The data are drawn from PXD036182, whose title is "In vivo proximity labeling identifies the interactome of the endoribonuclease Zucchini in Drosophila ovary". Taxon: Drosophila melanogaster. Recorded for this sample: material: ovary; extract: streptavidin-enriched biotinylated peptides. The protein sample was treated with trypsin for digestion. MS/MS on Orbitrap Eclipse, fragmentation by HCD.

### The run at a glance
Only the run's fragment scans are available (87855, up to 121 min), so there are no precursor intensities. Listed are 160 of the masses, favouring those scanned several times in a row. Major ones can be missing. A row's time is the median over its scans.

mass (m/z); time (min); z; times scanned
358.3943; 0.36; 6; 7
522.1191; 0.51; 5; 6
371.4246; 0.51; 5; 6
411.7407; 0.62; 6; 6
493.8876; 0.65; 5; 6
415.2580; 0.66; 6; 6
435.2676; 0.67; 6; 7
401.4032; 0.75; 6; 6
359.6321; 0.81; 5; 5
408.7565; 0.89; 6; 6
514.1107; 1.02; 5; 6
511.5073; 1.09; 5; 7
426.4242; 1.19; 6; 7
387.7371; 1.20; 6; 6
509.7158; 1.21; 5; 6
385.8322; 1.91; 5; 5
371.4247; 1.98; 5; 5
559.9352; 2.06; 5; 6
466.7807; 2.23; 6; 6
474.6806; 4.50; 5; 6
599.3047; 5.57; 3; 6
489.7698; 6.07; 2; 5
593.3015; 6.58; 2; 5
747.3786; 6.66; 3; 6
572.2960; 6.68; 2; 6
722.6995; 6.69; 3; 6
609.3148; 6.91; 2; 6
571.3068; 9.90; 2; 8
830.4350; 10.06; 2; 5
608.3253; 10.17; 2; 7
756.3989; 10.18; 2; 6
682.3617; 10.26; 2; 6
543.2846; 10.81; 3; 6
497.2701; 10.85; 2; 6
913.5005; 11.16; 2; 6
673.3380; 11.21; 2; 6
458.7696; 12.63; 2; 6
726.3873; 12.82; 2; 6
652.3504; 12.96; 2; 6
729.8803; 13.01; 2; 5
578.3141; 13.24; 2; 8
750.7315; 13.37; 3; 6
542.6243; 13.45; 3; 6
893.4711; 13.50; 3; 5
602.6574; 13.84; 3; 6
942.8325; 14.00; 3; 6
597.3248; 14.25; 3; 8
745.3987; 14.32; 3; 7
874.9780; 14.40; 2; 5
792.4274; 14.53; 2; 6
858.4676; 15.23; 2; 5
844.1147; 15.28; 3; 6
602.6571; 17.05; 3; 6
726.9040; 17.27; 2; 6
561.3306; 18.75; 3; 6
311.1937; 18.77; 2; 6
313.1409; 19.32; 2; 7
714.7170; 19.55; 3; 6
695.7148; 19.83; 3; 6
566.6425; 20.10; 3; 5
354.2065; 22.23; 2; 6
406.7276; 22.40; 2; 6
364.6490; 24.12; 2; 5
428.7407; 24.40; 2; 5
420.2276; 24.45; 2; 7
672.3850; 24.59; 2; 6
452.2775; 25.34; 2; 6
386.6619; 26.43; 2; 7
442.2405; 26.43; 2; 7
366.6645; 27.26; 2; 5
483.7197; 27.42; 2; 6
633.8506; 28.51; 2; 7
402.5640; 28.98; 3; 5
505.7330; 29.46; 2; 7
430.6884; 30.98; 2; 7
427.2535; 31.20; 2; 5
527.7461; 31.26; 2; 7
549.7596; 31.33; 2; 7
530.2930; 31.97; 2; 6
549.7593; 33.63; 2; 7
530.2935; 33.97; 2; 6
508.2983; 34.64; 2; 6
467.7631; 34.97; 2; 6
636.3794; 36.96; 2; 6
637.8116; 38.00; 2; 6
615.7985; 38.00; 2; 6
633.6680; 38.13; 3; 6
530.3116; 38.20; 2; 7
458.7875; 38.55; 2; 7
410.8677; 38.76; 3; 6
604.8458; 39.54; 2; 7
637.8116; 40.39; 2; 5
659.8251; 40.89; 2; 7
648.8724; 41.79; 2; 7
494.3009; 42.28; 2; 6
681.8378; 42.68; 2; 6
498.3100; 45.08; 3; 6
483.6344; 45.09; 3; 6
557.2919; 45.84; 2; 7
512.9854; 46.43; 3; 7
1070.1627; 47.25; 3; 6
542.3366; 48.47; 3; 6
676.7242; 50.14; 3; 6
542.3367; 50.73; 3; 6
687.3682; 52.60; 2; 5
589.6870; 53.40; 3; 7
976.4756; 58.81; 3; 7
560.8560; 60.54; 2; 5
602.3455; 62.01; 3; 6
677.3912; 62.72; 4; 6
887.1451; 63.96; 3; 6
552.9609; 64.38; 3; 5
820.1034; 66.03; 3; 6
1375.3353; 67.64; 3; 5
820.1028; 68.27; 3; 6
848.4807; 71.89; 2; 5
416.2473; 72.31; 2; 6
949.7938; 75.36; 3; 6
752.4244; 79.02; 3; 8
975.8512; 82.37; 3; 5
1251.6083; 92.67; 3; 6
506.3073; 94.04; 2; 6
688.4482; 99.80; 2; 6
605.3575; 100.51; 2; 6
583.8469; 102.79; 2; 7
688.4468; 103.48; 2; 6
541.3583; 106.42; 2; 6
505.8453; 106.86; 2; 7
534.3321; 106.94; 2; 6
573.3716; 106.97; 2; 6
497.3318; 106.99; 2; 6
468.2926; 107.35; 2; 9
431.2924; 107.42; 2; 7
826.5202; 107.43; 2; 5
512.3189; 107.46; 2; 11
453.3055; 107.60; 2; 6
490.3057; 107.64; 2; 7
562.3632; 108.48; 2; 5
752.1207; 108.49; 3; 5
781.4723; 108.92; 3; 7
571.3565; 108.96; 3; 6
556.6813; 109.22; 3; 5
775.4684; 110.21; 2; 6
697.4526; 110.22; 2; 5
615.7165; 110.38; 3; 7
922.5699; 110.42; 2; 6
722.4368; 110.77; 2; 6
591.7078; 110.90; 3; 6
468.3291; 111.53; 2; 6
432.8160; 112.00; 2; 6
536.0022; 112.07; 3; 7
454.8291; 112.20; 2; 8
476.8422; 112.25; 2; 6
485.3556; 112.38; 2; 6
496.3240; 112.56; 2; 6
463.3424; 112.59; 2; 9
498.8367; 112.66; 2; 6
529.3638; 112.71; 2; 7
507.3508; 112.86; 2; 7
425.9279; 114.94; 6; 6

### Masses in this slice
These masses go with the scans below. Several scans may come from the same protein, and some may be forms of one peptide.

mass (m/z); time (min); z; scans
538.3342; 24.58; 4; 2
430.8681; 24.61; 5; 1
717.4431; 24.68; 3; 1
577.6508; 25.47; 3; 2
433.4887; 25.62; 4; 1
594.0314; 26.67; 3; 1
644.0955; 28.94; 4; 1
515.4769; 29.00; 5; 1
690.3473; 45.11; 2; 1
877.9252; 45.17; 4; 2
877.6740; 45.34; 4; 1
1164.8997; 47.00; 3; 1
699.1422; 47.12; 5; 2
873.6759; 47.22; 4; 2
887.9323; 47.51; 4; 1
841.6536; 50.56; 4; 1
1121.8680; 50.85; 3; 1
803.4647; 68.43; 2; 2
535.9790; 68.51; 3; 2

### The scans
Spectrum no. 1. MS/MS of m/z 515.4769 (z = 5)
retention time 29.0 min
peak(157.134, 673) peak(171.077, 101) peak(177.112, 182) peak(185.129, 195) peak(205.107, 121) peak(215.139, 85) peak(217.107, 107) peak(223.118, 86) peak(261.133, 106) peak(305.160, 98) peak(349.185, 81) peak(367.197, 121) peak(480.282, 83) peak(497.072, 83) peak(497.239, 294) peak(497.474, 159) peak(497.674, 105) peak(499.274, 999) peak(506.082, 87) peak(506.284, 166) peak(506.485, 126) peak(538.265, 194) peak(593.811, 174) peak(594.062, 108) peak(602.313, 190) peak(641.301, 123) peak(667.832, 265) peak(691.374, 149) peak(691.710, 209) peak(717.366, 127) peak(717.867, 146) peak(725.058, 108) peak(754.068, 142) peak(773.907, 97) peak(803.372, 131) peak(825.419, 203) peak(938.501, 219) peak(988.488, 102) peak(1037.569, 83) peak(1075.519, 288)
Peaks accounted for: 157.134 is a2; 1075.519 is y9; 667.832 is y11++; 938.501 is b9-H2O; 691.710 is y18+++ 13C; 825.419 is b8-H2O; 185.129 is b2; 538.265 is y9++; 602.313 is y10++; 691.374 is y18+++; 717.867 is y12++ 13C; 754.068 is y20+++; 803.372 is y6; 717.366 is y12++; 367.197 is y3; 725.058 is y19+++; 988.488 is y8; 773.907 is y13++; 480.282 is y4; 349.185 is y3-H2O
Suggested sequence: ALESTNARLALVMKSGKYC[Carbamidomethyl]LGYK
Match probability: 0.99
Protein: Large ribosomal subunit protein eL30 (B5RIJ9)

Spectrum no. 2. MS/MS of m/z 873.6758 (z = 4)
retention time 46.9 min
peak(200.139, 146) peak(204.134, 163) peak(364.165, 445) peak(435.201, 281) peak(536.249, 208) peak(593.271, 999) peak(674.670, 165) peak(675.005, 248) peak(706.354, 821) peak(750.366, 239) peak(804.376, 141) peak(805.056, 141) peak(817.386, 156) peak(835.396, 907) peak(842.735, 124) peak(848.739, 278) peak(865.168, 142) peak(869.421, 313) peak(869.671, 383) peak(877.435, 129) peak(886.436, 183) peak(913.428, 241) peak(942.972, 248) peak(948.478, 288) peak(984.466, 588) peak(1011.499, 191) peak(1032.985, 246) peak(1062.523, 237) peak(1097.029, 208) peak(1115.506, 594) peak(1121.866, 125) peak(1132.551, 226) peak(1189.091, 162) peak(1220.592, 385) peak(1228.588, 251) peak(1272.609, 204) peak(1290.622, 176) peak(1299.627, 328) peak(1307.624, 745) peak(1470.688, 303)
Peaks accounted for: 593.271 is y6; 835.396 is y8; 706.354 is y7; 1307.624 is y13; 1115.506 is b9; 984.466 is b8; 364.165 is y3; 1220.592 is y12; 869.671 is prec-NH3++++ 13C; 1299.627 is b11; 869.421 is prec-NH3++++; 1470.688 is y14; 948.478 is y9; 435.201 is y4; 848.739 is b22+++; 1228.588 is b10; 675.005 is b17+++ 13C; 942.972 is b16++; 1032.985 is y19++; 913.428 is b7; 750.366 is b6; 1062.523 is y10; 1132.551 is y21++; 1097.029 is y20++; 536.249 is y5; 1272.609 is b22++; 1011.499 is b17++; 886.436 is b23+++; 674.670 is b17+++; 204.134 is y2; 1189.091 is y22++; 817.386 is y8-H2O; 200.139 is int(AK); 804.376 is y15++; 1121.866 is y30+++
Suggested sequence: KSEIEYYAMLAKTEVQHYSGTNIELGTAC[Carbamidomethyl]GK
Match probability: 0.99
Protein: Large ribosomal subunit protein eL30 (B5RIJ9)

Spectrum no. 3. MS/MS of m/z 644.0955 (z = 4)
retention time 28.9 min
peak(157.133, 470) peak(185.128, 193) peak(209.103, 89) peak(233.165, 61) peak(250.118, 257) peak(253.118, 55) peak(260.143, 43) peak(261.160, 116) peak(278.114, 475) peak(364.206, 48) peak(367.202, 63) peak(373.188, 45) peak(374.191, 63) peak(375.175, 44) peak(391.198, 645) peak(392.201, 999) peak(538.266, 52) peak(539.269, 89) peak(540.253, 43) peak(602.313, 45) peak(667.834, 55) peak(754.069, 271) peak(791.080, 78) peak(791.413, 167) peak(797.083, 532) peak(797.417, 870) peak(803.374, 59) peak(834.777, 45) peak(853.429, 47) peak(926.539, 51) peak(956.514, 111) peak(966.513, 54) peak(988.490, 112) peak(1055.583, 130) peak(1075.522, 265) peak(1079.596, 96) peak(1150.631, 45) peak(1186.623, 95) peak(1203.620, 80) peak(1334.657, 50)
The same neutral mass as scan 1, in a different charge state and at about the same time. The peaks in common include scan 1's b2, y6, y8, y9, y9++, y10++, y11++ and y20+++.
Peaks accounted for: 797.417 is y21+++ 13C; 797.083 is y21+++; 157.133 is a2; 754.069 is y20+++; 1075.522 is y9; 185.128 is b2; 988.490 is y8; 956.514 is b9; 1203.620 is y10; 803.374 is y6; 667.834 is y11++; 538.266 is y9++; 1334.657 is y11; 602.313 is y10++; 834.777 is y22+++
Suggested sequence: ALESTNARLALVMKSGKYC[Carbamidomethyl]LGYK
Match probability: 0.90
Protein: Large ribosomal subunit protein eL30 (B5RIJ9)

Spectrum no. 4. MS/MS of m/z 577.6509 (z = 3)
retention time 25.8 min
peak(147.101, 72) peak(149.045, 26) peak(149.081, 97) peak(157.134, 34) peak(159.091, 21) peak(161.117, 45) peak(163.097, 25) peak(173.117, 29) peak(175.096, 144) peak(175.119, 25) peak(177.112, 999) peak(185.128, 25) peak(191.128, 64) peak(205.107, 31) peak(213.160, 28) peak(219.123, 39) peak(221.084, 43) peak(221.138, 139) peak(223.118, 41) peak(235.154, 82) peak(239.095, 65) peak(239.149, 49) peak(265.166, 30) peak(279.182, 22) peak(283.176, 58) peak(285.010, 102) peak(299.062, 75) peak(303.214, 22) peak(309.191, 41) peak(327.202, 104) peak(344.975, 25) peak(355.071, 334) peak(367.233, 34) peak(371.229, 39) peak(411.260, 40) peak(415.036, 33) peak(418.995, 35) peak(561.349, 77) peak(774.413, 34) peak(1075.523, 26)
Peaks accounted for: 157.134 is a2; 1075.523 is y9; 185.128 is b2
Suggested sequence: LALVMKSGKYC[Carbamidomethyl]LGYK
Match probability: 0.60
Protein: Large ribosomal subunit protein eL30 (B5RIJ9), if the peptide is right

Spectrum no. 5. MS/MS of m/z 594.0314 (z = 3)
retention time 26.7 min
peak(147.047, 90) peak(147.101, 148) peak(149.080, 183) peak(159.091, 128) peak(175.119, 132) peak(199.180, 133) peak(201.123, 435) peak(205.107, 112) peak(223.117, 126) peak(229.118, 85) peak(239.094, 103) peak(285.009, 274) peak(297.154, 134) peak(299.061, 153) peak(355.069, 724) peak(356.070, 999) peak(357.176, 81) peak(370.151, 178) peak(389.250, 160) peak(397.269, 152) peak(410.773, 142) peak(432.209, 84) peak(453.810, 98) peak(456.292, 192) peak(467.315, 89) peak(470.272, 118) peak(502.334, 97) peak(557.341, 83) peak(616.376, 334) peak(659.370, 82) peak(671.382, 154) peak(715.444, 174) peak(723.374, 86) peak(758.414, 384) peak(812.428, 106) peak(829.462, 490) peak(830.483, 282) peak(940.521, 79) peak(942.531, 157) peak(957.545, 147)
Peaks accounted for: 758.414 is y7; 456.292 is y4; 149.080 is b3-NH3++; 942.531 is y9; 671.382 is y6; 410.773 is b8-H2O++; 297.154 is b3-NH3; 175.119 is y1; 812.428 is y8-NH3; 467.315 is b9-H2O++; 557.341 is y5
Suggested sequence: QGKAKLVLIASNTPALR
Match probability: 0.90
Protein: Large ribosomal subunit protein eL30 (B5RIJ9)

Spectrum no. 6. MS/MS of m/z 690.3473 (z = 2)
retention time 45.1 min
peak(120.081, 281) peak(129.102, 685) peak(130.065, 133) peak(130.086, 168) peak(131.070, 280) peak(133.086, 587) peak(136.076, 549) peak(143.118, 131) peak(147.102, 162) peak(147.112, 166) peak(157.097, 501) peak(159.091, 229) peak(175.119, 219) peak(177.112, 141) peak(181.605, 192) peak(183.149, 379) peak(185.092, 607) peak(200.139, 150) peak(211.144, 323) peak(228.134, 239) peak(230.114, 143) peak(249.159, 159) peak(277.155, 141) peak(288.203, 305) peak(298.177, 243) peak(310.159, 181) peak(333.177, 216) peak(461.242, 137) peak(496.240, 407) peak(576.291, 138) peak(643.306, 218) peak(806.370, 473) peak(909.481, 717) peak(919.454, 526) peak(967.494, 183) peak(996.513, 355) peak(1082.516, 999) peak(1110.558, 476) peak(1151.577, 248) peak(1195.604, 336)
Peaks accounted for: 1082.516 is y8; 129.102 is y1-H2O; 185.092 is b2; 136.076 is imm(Y); 919.454 is y7; 157.097 is a2; 806.370 is y6; 496.240 is y4; 183.149 is int(PI-CO); 1195.604 is y9; 211.144 is int(PI); 120.081 is imm(F); 298.177 is b3; 643.306 is y5; 333.177 is y3; 130.086 is y1-NH3; 147.112 is y1; 249.159 is int(IY-CO); 277.155 is int(IY); 461.242 is b4
Suggested sequence: SPIYIYFYGEK
Match probability: 0.99
Protein: Thioredoxin domain-containing protein 17 (CG3939, Q32V02)

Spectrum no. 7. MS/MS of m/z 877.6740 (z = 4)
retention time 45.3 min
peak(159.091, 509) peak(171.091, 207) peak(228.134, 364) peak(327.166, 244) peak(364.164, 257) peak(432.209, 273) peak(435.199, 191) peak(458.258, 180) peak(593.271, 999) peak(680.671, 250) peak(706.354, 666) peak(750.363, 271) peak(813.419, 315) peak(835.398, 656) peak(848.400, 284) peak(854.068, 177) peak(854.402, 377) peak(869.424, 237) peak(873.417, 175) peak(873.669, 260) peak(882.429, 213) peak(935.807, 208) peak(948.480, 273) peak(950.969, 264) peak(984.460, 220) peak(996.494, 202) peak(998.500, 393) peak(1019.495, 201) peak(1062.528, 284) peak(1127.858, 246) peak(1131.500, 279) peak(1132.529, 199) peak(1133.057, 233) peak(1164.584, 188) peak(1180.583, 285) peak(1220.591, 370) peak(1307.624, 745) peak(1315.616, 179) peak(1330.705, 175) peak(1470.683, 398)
Relative to scan 2, the neutral mass is about 15.99 Da heavier. Recurring here: that scan's y6, y7, y8, y9, y10, y12, y13 and y14. Moved by the same mass, divided by the ion's charge: scan 2's b9 to 1131.500, b11 to 1315.616, b16++ to 950.969, b17++ to 1019.495, b22+++ to 854.068.
Peaks accounted for: 593.271 is y6; 1307.624 is y13; 706.354 is y7; 835.398 is y8; 1470.683 is y14; 854.402 is b22+++ 13C; 1220.591 is y12; 228.134 is int(VQ); 1180.583 is y22-NH3++; 1062.528 is y10; 1131.500 is b9; 948.480 is y9; 750.363 is b6; 950.969 is b16++; 873.669 is prec-NH3++++ 13C; 364.164 is y3; 327.166 is b3-H2O; 984.460 is b8; 1019.495 is b17++; 435.199 is y4; 458.258 is b4; 1315.616 is b11; 854.068 is b22+++; 873.417 is prec-NH3++++
Suggested sequence: KSEIEYYAM[Oxidation]LAKTEVQHYSGTNIELGTAC[Carbamidomethyl]GK
Match probability: 0.99
Protein: Large ribosomal subunit protein eL30 (B5RIJ9)

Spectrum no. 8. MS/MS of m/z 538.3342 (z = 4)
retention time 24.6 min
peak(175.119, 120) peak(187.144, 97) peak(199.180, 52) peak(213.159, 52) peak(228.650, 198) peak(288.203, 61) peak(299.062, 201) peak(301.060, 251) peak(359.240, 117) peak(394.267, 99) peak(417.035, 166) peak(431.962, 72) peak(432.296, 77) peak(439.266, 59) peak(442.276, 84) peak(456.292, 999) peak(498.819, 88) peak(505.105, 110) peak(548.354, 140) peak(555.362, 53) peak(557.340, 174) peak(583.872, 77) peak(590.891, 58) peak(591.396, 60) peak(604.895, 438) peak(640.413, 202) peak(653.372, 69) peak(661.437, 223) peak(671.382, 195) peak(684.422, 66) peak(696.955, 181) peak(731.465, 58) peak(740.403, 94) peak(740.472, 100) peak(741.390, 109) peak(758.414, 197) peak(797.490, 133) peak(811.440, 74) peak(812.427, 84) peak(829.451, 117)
Against scan 5, this peptide measures about 370.24 Da heavier. Recurring here: scan 5's y1, y4, y5, y6 and y7.
Peaks accounted for: 456.292 is y4; 604.895 is b11++; 661.437 is b12++; 228.650 is y4++; 758.414 is y7; 671.382 is y6; 696.955 is b13++; 557.340 is y5; 548.354 is b10++; 797.490 is b15++; 175.119 is y1; 359.240 is y3; 829.451 is y8; 741.390 is y7-NH3; 740.472 is b14++; 187.144 is a2; 740.403 is y7-H2O; 498.819 is b9++; 442.276 is b8++; 812.427 is y8-NH3; 811.440 is y8-H2O; 653.372 is y6-H2O; 288.203 is y2; 439.266 is y4-NH3; 731.465 is b14-H2O++; 213.159 is int(LV)
Suggested sequence: TLRQGKAKLVLIASNTPALR
Match probability: 0.99
Protein: Large ribosomal subunit protein eL30 (B5RIJ9)

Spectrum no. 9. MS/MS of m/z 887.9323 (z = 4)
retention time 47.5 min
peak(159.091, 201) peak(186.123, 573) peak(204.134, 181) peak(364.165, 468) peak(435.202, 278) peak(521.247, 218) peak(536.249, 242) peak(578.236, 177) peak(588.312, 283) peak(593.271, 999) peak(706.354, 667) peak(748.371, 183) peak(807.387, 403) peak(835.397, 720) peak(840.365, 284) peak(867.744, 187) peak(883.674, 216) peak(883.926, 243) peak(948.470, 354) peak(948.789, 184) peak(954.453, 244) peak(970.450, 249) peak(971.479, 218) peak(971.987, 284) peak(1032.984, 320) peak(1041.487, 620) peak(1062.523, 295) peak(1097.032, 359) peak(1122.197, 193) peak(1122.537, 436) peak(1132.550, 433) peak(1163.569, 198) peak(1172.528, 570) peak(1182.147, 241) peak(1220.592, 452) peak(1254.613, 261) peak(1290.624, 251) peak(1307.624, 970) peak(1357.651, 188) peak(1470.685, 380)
Relative to scan 2, this peptide measures about 57.03 Da heavier. Shared peaks include that scan's y8, y10, y12, y13, y14, y19++, y20++ and y21++. Moved by the same mass, divided by the ion's charge: scan 2's b6 to 807.387, b7 to 970.450, b8 to 1041.487, b9 to 1172.528, b16++ to 971.479.
Peaks accounted for: 593.271 is y6; 1307.624 is y13; 835.397 is y8; 706.354 is y7; 1041.487 is b8; 186.123 is y2-H2O; 1172.528 is b9; 364.165 is y3; 1220.592 is y12; 1132.550 is y21++; 807.387 is b6; 1470.685 is y14; 1097.032 is y20++; 1032.984 is y19++; 1062.523 is y10; 971.987 is b16++ 13C; 435.202 is y4; 1254.613 is y23++; 970.450 is b7; 883.926 is prec-NH3++++ 13C; 536.249 is y5; 521.247 is b8++; 971.479 is b16++; 883.674 is prec-NH3++++; 1163.569 is y11; 1357.651 is b23++; 867.744 is b22+++; 204.134 is y2
Suggested sequence: K[Carbamidomethyl]SEIEYYAMLAKTEVQHYSGTNIELGTAC[Carbamidomethyl]GK
Match probability: 0.75
Lower-ranked matches: [Carbamidomethyl]-KSEIEYYAMLAKTEVQHYSGTNIELGTAC[Carbamidomethyl]GK [0.10]
Protein: Large ribosomal subunit protein eL30 (B5RIJ9)

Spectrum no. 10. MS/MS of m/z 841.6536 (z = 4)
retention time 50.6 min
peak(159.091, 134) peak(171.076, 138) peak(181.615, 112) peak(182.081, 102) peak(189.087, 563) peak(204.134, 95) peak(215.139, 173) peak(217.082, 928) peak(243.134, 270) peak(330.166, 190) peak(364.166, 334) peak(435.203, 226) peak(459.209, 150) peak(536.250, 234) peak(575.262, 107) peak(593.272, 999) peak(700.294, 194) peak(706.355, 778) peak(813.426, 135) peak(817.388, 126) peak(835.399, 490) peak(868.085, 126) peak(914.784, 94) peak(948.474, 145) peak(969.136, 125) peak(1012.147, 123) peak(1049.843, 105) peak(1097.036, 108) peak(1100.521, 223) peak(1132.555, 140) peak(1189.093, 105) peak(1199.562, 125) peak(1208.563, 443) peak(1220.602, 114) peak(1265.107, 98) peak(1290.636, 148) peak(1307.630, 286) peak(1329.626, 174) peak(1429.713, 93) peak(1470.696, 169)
Compared with scan 2, this peptide measures about 128.09 Da lighter. Shared peaks include scan 2's y7, y8, y12, y13, y14, y20++, y21++ and y22++. Moved by the same mass, divided by the ion's charge: that scan's b22++ to 1208.563 (b21++ here).
Peaks accounted for: 593.272 is y6; 217.082 is b2; 706.355 is y7; 189.087 is a2; 835.399 is y8; 1208.563 is b21++; 364.166 is y3; 1307.630 is y13; 243.134 is int(EI); 536.250 is y5; 435.203 is y4; 330.166 is b3; 1329.626 is b23++; 215.139 is int(EI-CO); 1470.696 is y14; 459.209 is b4; 1132.555 is y21++; 817.388 is y8-H2O; 969.136 is y26+++; 1199.562 is b21-H2O++; 1012.147 is y27+++; 1220.602 is y12; 1097.036 is y20++; 575.262 is y6-H2O; 1049.843 is y28+++; 1189.093 is y22++; 1265.107 is b22++; 204.134 is y2; 914.784 is y25+++
Suggested sequence: SEIEYYAMLAKTEVQHYSGTNIELGTAC[Carbamidomethyl]GK
Match probability: 0.99
Protein: Large ribosomal subunit protein eL30 (B5RIJ9)

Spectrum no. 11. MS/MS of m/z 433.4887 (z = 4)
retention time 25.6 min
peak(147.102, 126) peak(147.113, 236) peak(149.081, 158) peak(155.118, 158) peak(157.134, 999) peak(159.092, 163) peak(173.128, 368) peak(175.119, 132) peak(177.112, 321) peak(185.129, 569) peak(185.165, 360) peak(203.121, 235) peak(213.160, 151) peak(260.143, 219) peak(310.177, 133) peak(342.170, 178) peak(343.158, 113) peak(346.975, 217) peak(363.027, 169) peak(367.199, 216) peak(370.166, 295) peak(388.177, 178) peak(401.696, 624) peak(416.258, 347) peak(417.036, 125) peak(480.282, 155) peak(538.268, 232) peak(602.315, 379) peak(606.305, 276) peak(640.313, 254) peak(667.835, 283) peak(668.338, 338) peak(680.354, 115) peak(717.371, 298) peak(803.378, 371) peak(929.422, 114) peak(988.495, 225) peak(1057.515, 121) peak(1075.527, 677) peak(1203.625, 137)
Relative to scan 1, this peptide measures about 842.42 Da lighter. Shared peaks include scan 1's y4, y6, y8, y9, y9++, y10++, y11++ and y12++.
Peaks accounted for: 157.134 is a2; 1075.527 is y9; 185.129 is b2; 602.315 is y10++; 803.378 is y6; 185.165 is int(LV-CO); 668.338 is y11++ 13C; 717.371 is y12++; 667.835 is y11++; 640.313 is y5; 147.113 is y1; 538.268 is y9++; 988.495 is y8; 260.143 is int(MK); 367.199 is y3; 480.282 is y4; 213.160 is int(LV); 1203.625 is y10; 310.177 is y2; 1057.515 is y9-H2O
Suggested sequence: LALVMKSGKYC[Carbamidomethyl]LGYK
Match probability: 0.99
Protein: Large ribosomal subunit protein eL30 (B5RIJ9)

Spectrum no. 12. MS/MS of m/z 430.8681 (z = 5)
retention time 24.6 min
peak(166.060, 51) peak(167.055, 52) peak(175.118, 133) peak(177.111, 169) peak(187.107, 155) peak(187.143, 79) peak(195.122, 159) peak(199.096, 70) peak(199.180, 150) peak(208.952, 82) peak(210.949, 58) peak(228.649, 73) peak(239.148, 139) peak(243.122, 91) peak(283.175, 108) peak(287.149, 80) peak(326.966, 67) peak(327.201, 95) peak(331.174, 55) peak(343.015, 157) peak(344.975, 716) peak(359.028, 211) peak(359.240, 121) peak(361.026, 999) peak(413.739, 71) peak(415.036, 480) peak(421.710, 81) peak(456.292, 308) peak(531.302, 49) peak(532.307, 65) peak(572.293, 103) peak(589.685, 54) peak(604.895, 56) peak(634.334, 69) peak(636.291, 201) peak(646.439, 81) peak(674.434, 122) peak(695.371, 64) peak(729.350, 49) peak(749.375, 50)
The same neutral mass as scan 8, in a different charge state and at about the same time. Recurring here: scan 8's b11++, y1, y3, y4 and y4++.
Peaks accounted for: 456.292 is y4; 175.118 is y1; 359.240 is y3; 187.143 is a2; 228.649 is y4++; 604.895 is b11++
Suggested sequence: TLRQGKAKLVLIASNTPALR
Match probability: 0.60
Protein: Large ribosomal subunit protein eL30 (B5RIJ9), if the peptide is right

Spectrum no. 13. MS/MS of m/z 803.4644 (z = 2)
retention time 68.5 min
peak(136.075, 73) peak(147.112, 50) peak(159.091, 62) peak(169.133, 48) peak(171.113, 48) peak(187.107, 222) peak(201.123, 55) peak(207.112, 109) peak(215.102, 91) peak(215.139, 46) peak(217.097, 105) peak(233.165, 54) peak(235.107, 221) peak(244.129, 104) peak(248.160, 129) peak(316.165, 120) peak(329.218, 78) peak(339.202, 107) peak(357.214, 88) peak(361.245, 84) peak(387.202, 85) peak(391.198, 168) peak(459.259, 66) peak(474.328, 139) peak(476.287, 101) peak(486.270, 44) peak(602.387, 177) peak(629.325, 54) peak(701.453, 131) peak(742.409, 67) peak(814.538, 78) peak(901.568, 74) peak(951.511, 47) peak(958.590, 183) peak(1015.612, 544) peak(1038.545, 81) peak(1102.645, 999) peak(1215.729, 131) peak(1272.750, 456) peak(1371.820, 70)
Peaks accounted for: 1102.645 is y11; 1015.612 is y10; 1272.750 is y13; 187.107 is int(SV); 235.107 is b2; 958.590 is y9; 602.387 is y5; 391.198 is b4; 474.328 is y4; 1215.729 is y12; 701.453 is y6; 248.160 is y2; 316.165 is b3-H2O; 207.112 is a2; 217.097 is b2-H2O; 244.129 is int(SVG); 357.214 is int(SVGL); 361.245 is y3; 814.538 is y7; 901.568 is y8; 1371.820 is y14; 201.123 is int(LS); 147.112 is y1; 171.113 is int(GL); 215.139 is int(LT); 486.270 is b5-H2O
Suggested sequence: FSVGLSGGSLVQLLTK
Match probability: 0.99
Protein: Probable 6-phosphogluconolactonase (Pgls, Q9VZ64)

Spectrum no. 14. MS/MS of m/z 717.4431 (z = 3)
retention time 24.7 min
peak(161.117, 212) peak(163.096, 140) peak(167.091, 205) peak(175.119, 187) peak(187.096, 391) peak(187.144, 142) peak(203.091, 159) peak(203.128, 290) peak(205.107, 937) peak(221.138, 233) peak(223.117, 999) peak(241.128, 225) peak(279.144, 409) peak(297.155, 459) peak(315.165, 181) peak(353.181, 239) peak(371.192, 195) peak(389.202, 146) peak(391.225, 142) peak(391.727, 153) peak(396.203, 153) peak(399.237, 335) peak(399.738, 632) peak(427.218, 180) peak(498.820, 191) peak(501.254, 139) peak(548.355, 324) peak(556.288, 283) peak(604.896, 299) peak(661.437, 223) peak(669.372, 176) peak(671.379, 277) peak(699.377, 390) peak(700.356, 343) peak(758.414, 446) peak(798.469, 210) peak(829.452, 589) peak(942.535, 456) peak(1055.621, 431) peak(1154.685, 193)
The same neutral mass as scan 8, at another charge and at about the same time. The peaks in common include scan 8's b9++, b10++, b11++, b12++, y1, y6, y7 and y8.
Peaks accounted for: 829.452 is y8; 942.535 is y9; 758.414 is y7; 1055.621 is y10; 548.355 is b10++; 604.896 is b11++; 671.379 is y6; 661.437 is b12++; 1154.685 is y11; 498.820 is b9++; 175.119 is y1; 187.144 is a2
Suggested sequence: TLRQGKAKLVLIASNTPALR
Match probability: 0.90
Protein: Large ribosomal subunit protein eL30 (B5RIJ9)

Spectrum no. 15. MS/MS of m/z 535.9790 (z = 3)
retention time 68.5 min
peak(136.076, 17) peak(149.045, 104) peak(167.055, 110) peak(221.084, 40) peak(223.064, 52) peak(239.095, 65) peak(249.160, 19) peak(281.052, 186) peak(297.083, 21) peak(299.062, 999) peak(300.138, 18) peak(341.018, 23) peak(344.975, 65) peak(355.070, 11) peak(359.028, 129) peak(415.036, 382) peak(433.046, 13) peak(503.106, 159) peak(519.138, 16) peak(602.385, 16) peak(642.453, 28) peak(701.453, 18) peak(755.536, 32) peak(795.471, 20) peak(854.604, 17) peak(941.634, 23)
Peaks accounted for: 701.453 is y6; 602.385 is y5
Suggested sequence: FSVGLSGGSLVQLLTK
Match probability: 0.60
Protein: Probable 6-phosphogluconolactonase (Pgls, Q9VZ64), if the peptide is right

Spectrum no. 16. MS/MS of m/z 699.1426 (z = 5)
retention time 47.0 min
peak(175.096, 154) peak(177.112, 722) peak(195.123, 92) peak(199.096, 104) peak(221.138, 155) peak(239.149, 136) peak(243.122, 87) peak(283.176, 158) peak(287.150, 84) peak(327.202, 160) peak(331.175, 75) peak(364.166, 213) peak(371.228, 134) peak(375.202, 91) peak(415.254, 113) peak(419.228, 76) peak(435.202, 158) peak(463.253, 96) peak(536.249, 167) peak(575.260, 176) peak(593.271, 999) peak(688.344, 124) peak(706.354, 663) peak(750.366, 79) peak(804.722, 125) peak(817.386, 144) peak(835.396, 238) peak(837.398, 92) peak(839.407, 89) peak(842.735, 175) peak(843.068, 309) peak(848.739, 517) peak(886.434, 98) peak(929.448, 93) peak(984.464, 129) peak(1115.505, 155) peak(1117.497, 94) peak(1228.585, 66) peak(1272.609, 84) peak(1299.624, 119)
The same neutral mass as scan 2, at another charge and at about the same time. Recurring here: that scan's b22+++, b23+++, y3, y4, y5, y6, y7 and y8.
Peaks accounted for: 593.271 is y6; 706.354 is y7; 848.739 is b22+++; 835.396 is y8; 364.166 is y3; 575.260 is y6-H2O; 536.249 is y5; 435.202 is y4; 1115.505 is b9; 817.386 is y8-H2O; 984.464 is b8; 688.344 is y7-H2O; 1299.624 is b11; 886.434 is b23+++; 929.448 is b24+++; 1272.609 is b22++; 750.366 is b6; 1228.585 is b10
Suggested sequence: KSEIEYYAMLAKTEVQHYSGTNIELGTAC[Carbamidomethyl]GK
Match probability: 0.90
Protein: Large ribosomal subunit protein eL30 (B5RIJ9)

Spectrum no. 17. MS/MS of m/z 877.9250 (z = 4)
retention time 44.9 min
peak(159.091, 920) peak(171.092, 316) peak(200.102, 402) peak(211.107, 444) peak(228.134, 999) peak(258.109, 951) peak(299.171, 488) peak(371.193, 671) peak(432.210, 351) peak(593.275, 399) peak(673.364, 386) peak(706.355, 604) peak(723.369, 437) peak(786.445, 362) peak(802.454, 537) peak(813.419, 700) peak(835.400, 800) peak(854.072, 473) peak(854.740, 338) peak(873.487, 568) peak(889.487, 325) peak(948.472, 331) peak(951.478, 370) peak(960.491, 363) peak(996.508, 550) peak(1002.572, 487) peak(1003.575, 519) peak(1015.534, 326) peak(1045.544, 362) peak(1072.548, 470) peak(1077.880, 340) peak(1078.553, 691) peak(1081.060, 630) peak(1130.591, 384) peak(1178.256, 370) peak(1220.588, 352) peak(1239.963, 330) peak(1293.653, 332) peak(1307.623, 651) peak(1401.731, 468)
Peaks accounted for: 835.400 is y8; 1307.623 is y13; 706.355 is y7; 854.072 is b22+++; 593.275 is y6; 1220.588 is y12; 948.472 is y9
Suggested sequence: KSEIEYYAM[Oxidation]LAKTEVQHYSGTNIELGTAC[Carbamidomethyl]GK via the M+1 peak
Match probability: 0.60
Protein: Large ribosomal subunit protein eL30 (B5RIJ9), if the peptide is right

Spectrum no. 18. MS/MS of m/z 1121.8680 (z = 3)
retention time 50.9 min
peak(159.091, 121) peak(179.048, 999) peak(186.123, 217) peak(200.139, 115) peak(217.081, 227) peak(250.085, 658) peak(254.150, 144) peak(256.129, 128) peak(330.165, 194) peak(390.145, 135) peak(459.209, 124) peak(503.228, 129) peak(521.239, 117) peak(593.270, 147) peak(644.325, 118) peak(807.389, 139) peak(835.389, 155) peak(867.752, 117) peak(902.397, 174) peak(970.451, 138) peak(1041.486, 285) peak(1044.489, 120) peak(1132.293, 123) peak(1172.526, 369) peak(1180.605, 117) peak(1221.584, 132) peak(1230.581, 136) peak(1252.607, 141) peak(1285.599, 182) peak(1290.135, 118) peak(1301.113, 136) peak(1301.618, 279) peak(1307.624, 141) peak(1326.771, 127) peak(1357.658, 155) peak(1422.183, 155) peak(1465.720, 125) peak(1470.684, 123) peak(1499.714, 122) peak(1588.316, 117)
Same neutral mass as scan 10, in a different charge state and at about the same time. Recurring here: that scan's b2, b3, b4, y6, y8, y13 and y14.
Peaks accounted for: 217.081 is b2; 186.123 is y2-H2O; 330.165 is b3; 835.389 is y8; 593.270 is y6; 1307.624 is y13; 459.209 is b4; 1470.684 is y14; 1290.135 is y24++
Suggested sequence: SEIEYYAMLAKTEVQHYSGTNIELGTAC[Carbamidomethyl]GK
Match probability: 0.90
Protein: Large ribosomal subunit protein eL30 (B5RIJ9)

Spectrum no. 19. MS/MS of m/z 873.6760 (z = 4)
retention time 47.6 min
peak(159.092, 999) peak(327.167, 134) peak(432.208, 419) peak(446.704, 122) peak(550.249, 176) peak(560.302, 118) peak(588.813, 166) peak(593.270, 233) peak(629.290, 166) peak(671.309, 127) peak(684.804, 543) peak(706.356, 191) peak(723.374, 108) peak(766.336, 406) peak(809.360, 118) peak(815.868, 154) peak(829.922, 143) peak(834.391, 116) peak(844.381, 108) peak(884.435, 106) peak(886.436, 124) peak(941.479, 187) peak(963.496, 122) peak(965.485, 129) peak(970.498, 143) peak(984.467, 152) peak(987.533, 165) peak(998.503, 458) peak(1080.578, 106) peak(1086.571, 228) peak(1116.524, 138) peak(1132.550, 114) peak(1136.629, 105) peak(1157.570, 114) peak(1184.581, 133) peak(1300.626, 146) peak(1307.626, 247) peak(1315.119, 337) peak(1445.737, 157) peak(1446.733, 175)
Same precursor as scan 2. Recurring here: that scan's b8, b23+++, y6, y7, y13 and y21++.
Peaks accounted for: 1307.626 is y13; 593.270 is y6; 706.356 is y7; 984.467 is b8; 327.167 is b3-H2O; 886.436 is b23+++; 1132.550 is y21++
Suggested sequence: KSEIEYYAMLAKTEVQHYSGTNIELGTAC[Carbamidomethyl]GK
Match probability: 0.60
Protein: Large ribosomal subunit protein eL30 (B5RIJ9), if the peptide is right

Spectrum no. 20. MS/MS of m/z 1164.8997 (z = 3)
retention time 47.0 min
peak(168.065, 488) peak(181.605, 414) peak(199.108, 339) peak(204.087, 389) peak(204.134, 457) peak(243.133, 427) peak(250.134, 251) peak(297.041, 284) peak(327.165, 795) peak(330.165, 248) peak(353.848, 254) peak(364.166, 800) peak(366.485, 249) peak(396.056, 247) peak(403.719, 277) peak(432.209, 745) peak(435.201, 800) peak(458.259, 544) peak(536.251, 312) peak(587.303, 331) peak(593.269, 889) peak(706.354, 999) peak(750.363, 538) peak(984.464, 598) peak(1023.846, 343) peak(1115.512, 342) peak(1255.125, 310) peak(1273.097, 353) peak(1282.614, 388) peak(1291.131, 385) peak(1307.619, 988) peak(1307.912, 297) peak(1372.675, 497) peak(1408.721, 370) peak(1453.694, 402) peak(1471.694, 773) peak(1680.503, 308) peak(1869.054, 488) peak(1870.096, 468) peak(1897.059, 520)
Peaks accounted for: 706.354 is y7; 1307.619 is y13; 593.269 is y6; 364.166 is y3; 435.201 is y4; 327.165 is b3-H2O; 984.464 is b8; 458.259 is b4; 750.363 is b6; 204.134 is y2; 243.133 is int(EI); 1115.512 is b9; 199.108 is b2-NH3; 587.303 is b5; 536.251 is y5; 330.165 is int(SEI)
Suggested sequence: KSEIEYYAMLAKTEVQHYSGTNIELGTAC[Carbamidomethyl]GK via the M+1 peak
Match probability: 0.80
Lower-ranked matches: KSEIEYYAMLAKTEVQ[Deamidated]HYSGTNIELGTAC[Carbamidomethyl]GK [0.05]
Protein: Large ribosomal subunit protein eL30 (B5RIJ9)

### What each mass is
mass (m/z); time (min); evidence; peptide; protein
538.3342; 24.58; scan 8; TLRQGKAKLVLIASNTPALR; Large ribosomal subunit protein eL30 (B5RIJ9)
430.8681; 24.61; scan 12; TLRQGKAKLVLIASNTPALR (uncertain); Large ribosomal subunit protein eL30 (B5RIJ9), if the peptide is right
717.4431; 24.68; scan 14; TLRQGKAKLVLIASNTPALR; Large ribosomal subunit protein eL30 (B5RIJ9)
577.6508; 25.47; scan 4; LALVMKSGKYC[Carbamidomethyl]LGYK (uncertain); Large ribosomal subunit protein eL30 (B5RIJ9), if the peptide is right
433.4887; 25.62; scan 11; LALVMKSGKYC[Carbamidomethyl]LGYK; Large ribosomal subunit protein eL30 (B5RIJ9)
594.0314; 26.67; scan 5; QGKAKLVLIASNTPALR; Large ribosomal subunit protein eL30 (B5RIJ9)
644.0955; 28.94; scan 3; ALESTNARLALVMKSGKYC[Carbamidomethyl]LGYK; Large ribosomal subunit protein eL30 (B5RIJ9)
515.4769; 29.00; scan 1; ALESTNARLALVMKSGKYC[Carbamidomethyl]LGYK; Large ribosomal subunit protein eL30 (B5RIJ9)
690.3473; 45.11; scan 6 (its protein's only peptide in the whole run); SPIYIYFYGEK; Thioredoxin domain-containing protein 17 (Q32V02) (rests on one peptide)
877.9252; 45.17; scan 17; KSEIEYYAM[Oxidation]LAKTEVQHYSGTNIELGTAC[Carbamidomethyl]GK via the M+1 peak (uncertain); Large ribosomal subunit protein eL30 (B5RIJ9), if the peptide is right
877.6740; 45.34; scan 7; KSEIEYYAM[Oxidation]LAKTEVQHYSGTNIELGTAC[Carbamidomethyl]GK; Large ribosomal subunit protein eL30 (B5RIJ9)
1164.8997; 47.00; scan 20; KSEIEYYAMLAKTEVQHYSGTNIELGTAC[Carbamidomethyl]GK via the M+1 peak (uncertain); Large ribosomal subunit protein eL30 (B5RIJ9)
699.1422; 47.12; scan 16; KSEIEYYAMLAKTEVQHYSGTNIELGTAC[Carbamidomethyl]GK; Large ribosomal subunit protein eL30 (B5RIJ9)
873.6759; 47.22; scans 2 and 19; KSEIEYYAMLAKTEVQHYSGTNIELGTAC[Carbamidomethyl]GK; Large ribosomal subunit protein eL30 (B5RIJ9)
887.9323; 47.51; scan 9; K[Carbamidomethyl]SEIEYYAMLAKTEVQHYSGTNIELGTAC[Carbamidomethyl]GK (site uncertain); Large ribosomal subunit protein eL30 (B5RIJ9)
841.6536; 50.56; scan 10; SEIEYYAMLAKTEVQHYSGTNIELGTAC[Carbamidomethyl]GK; Large ribosomal subunit protein eL30 (B5RIJ9)
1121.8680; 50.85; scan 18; SEIEYYAMLAKTEVQHYSGTNIELGTAC[Carbamidomethyl]GK; Large ribosomal subunit protein eL30 (B5RIJ9)
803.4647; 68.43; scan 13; FSVGLSGGSLVQLLTK; Pgls
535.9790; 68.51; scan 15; FSVGLSGGSLVQLLTK (uncertain); Pgls, if the peptide is right

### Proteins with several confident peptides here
- Scans 1, 2, 3, 5, 7, 8, 9, 10, 11, 14, 16, 18 and 20: 6 peptides of Large ribosomal subunit protein eL30 (B5RIJ9). These scans cover residues 29-51 and 56-106 of its 130 residues. Scans 4, 12, 17 and 19 may belong here too.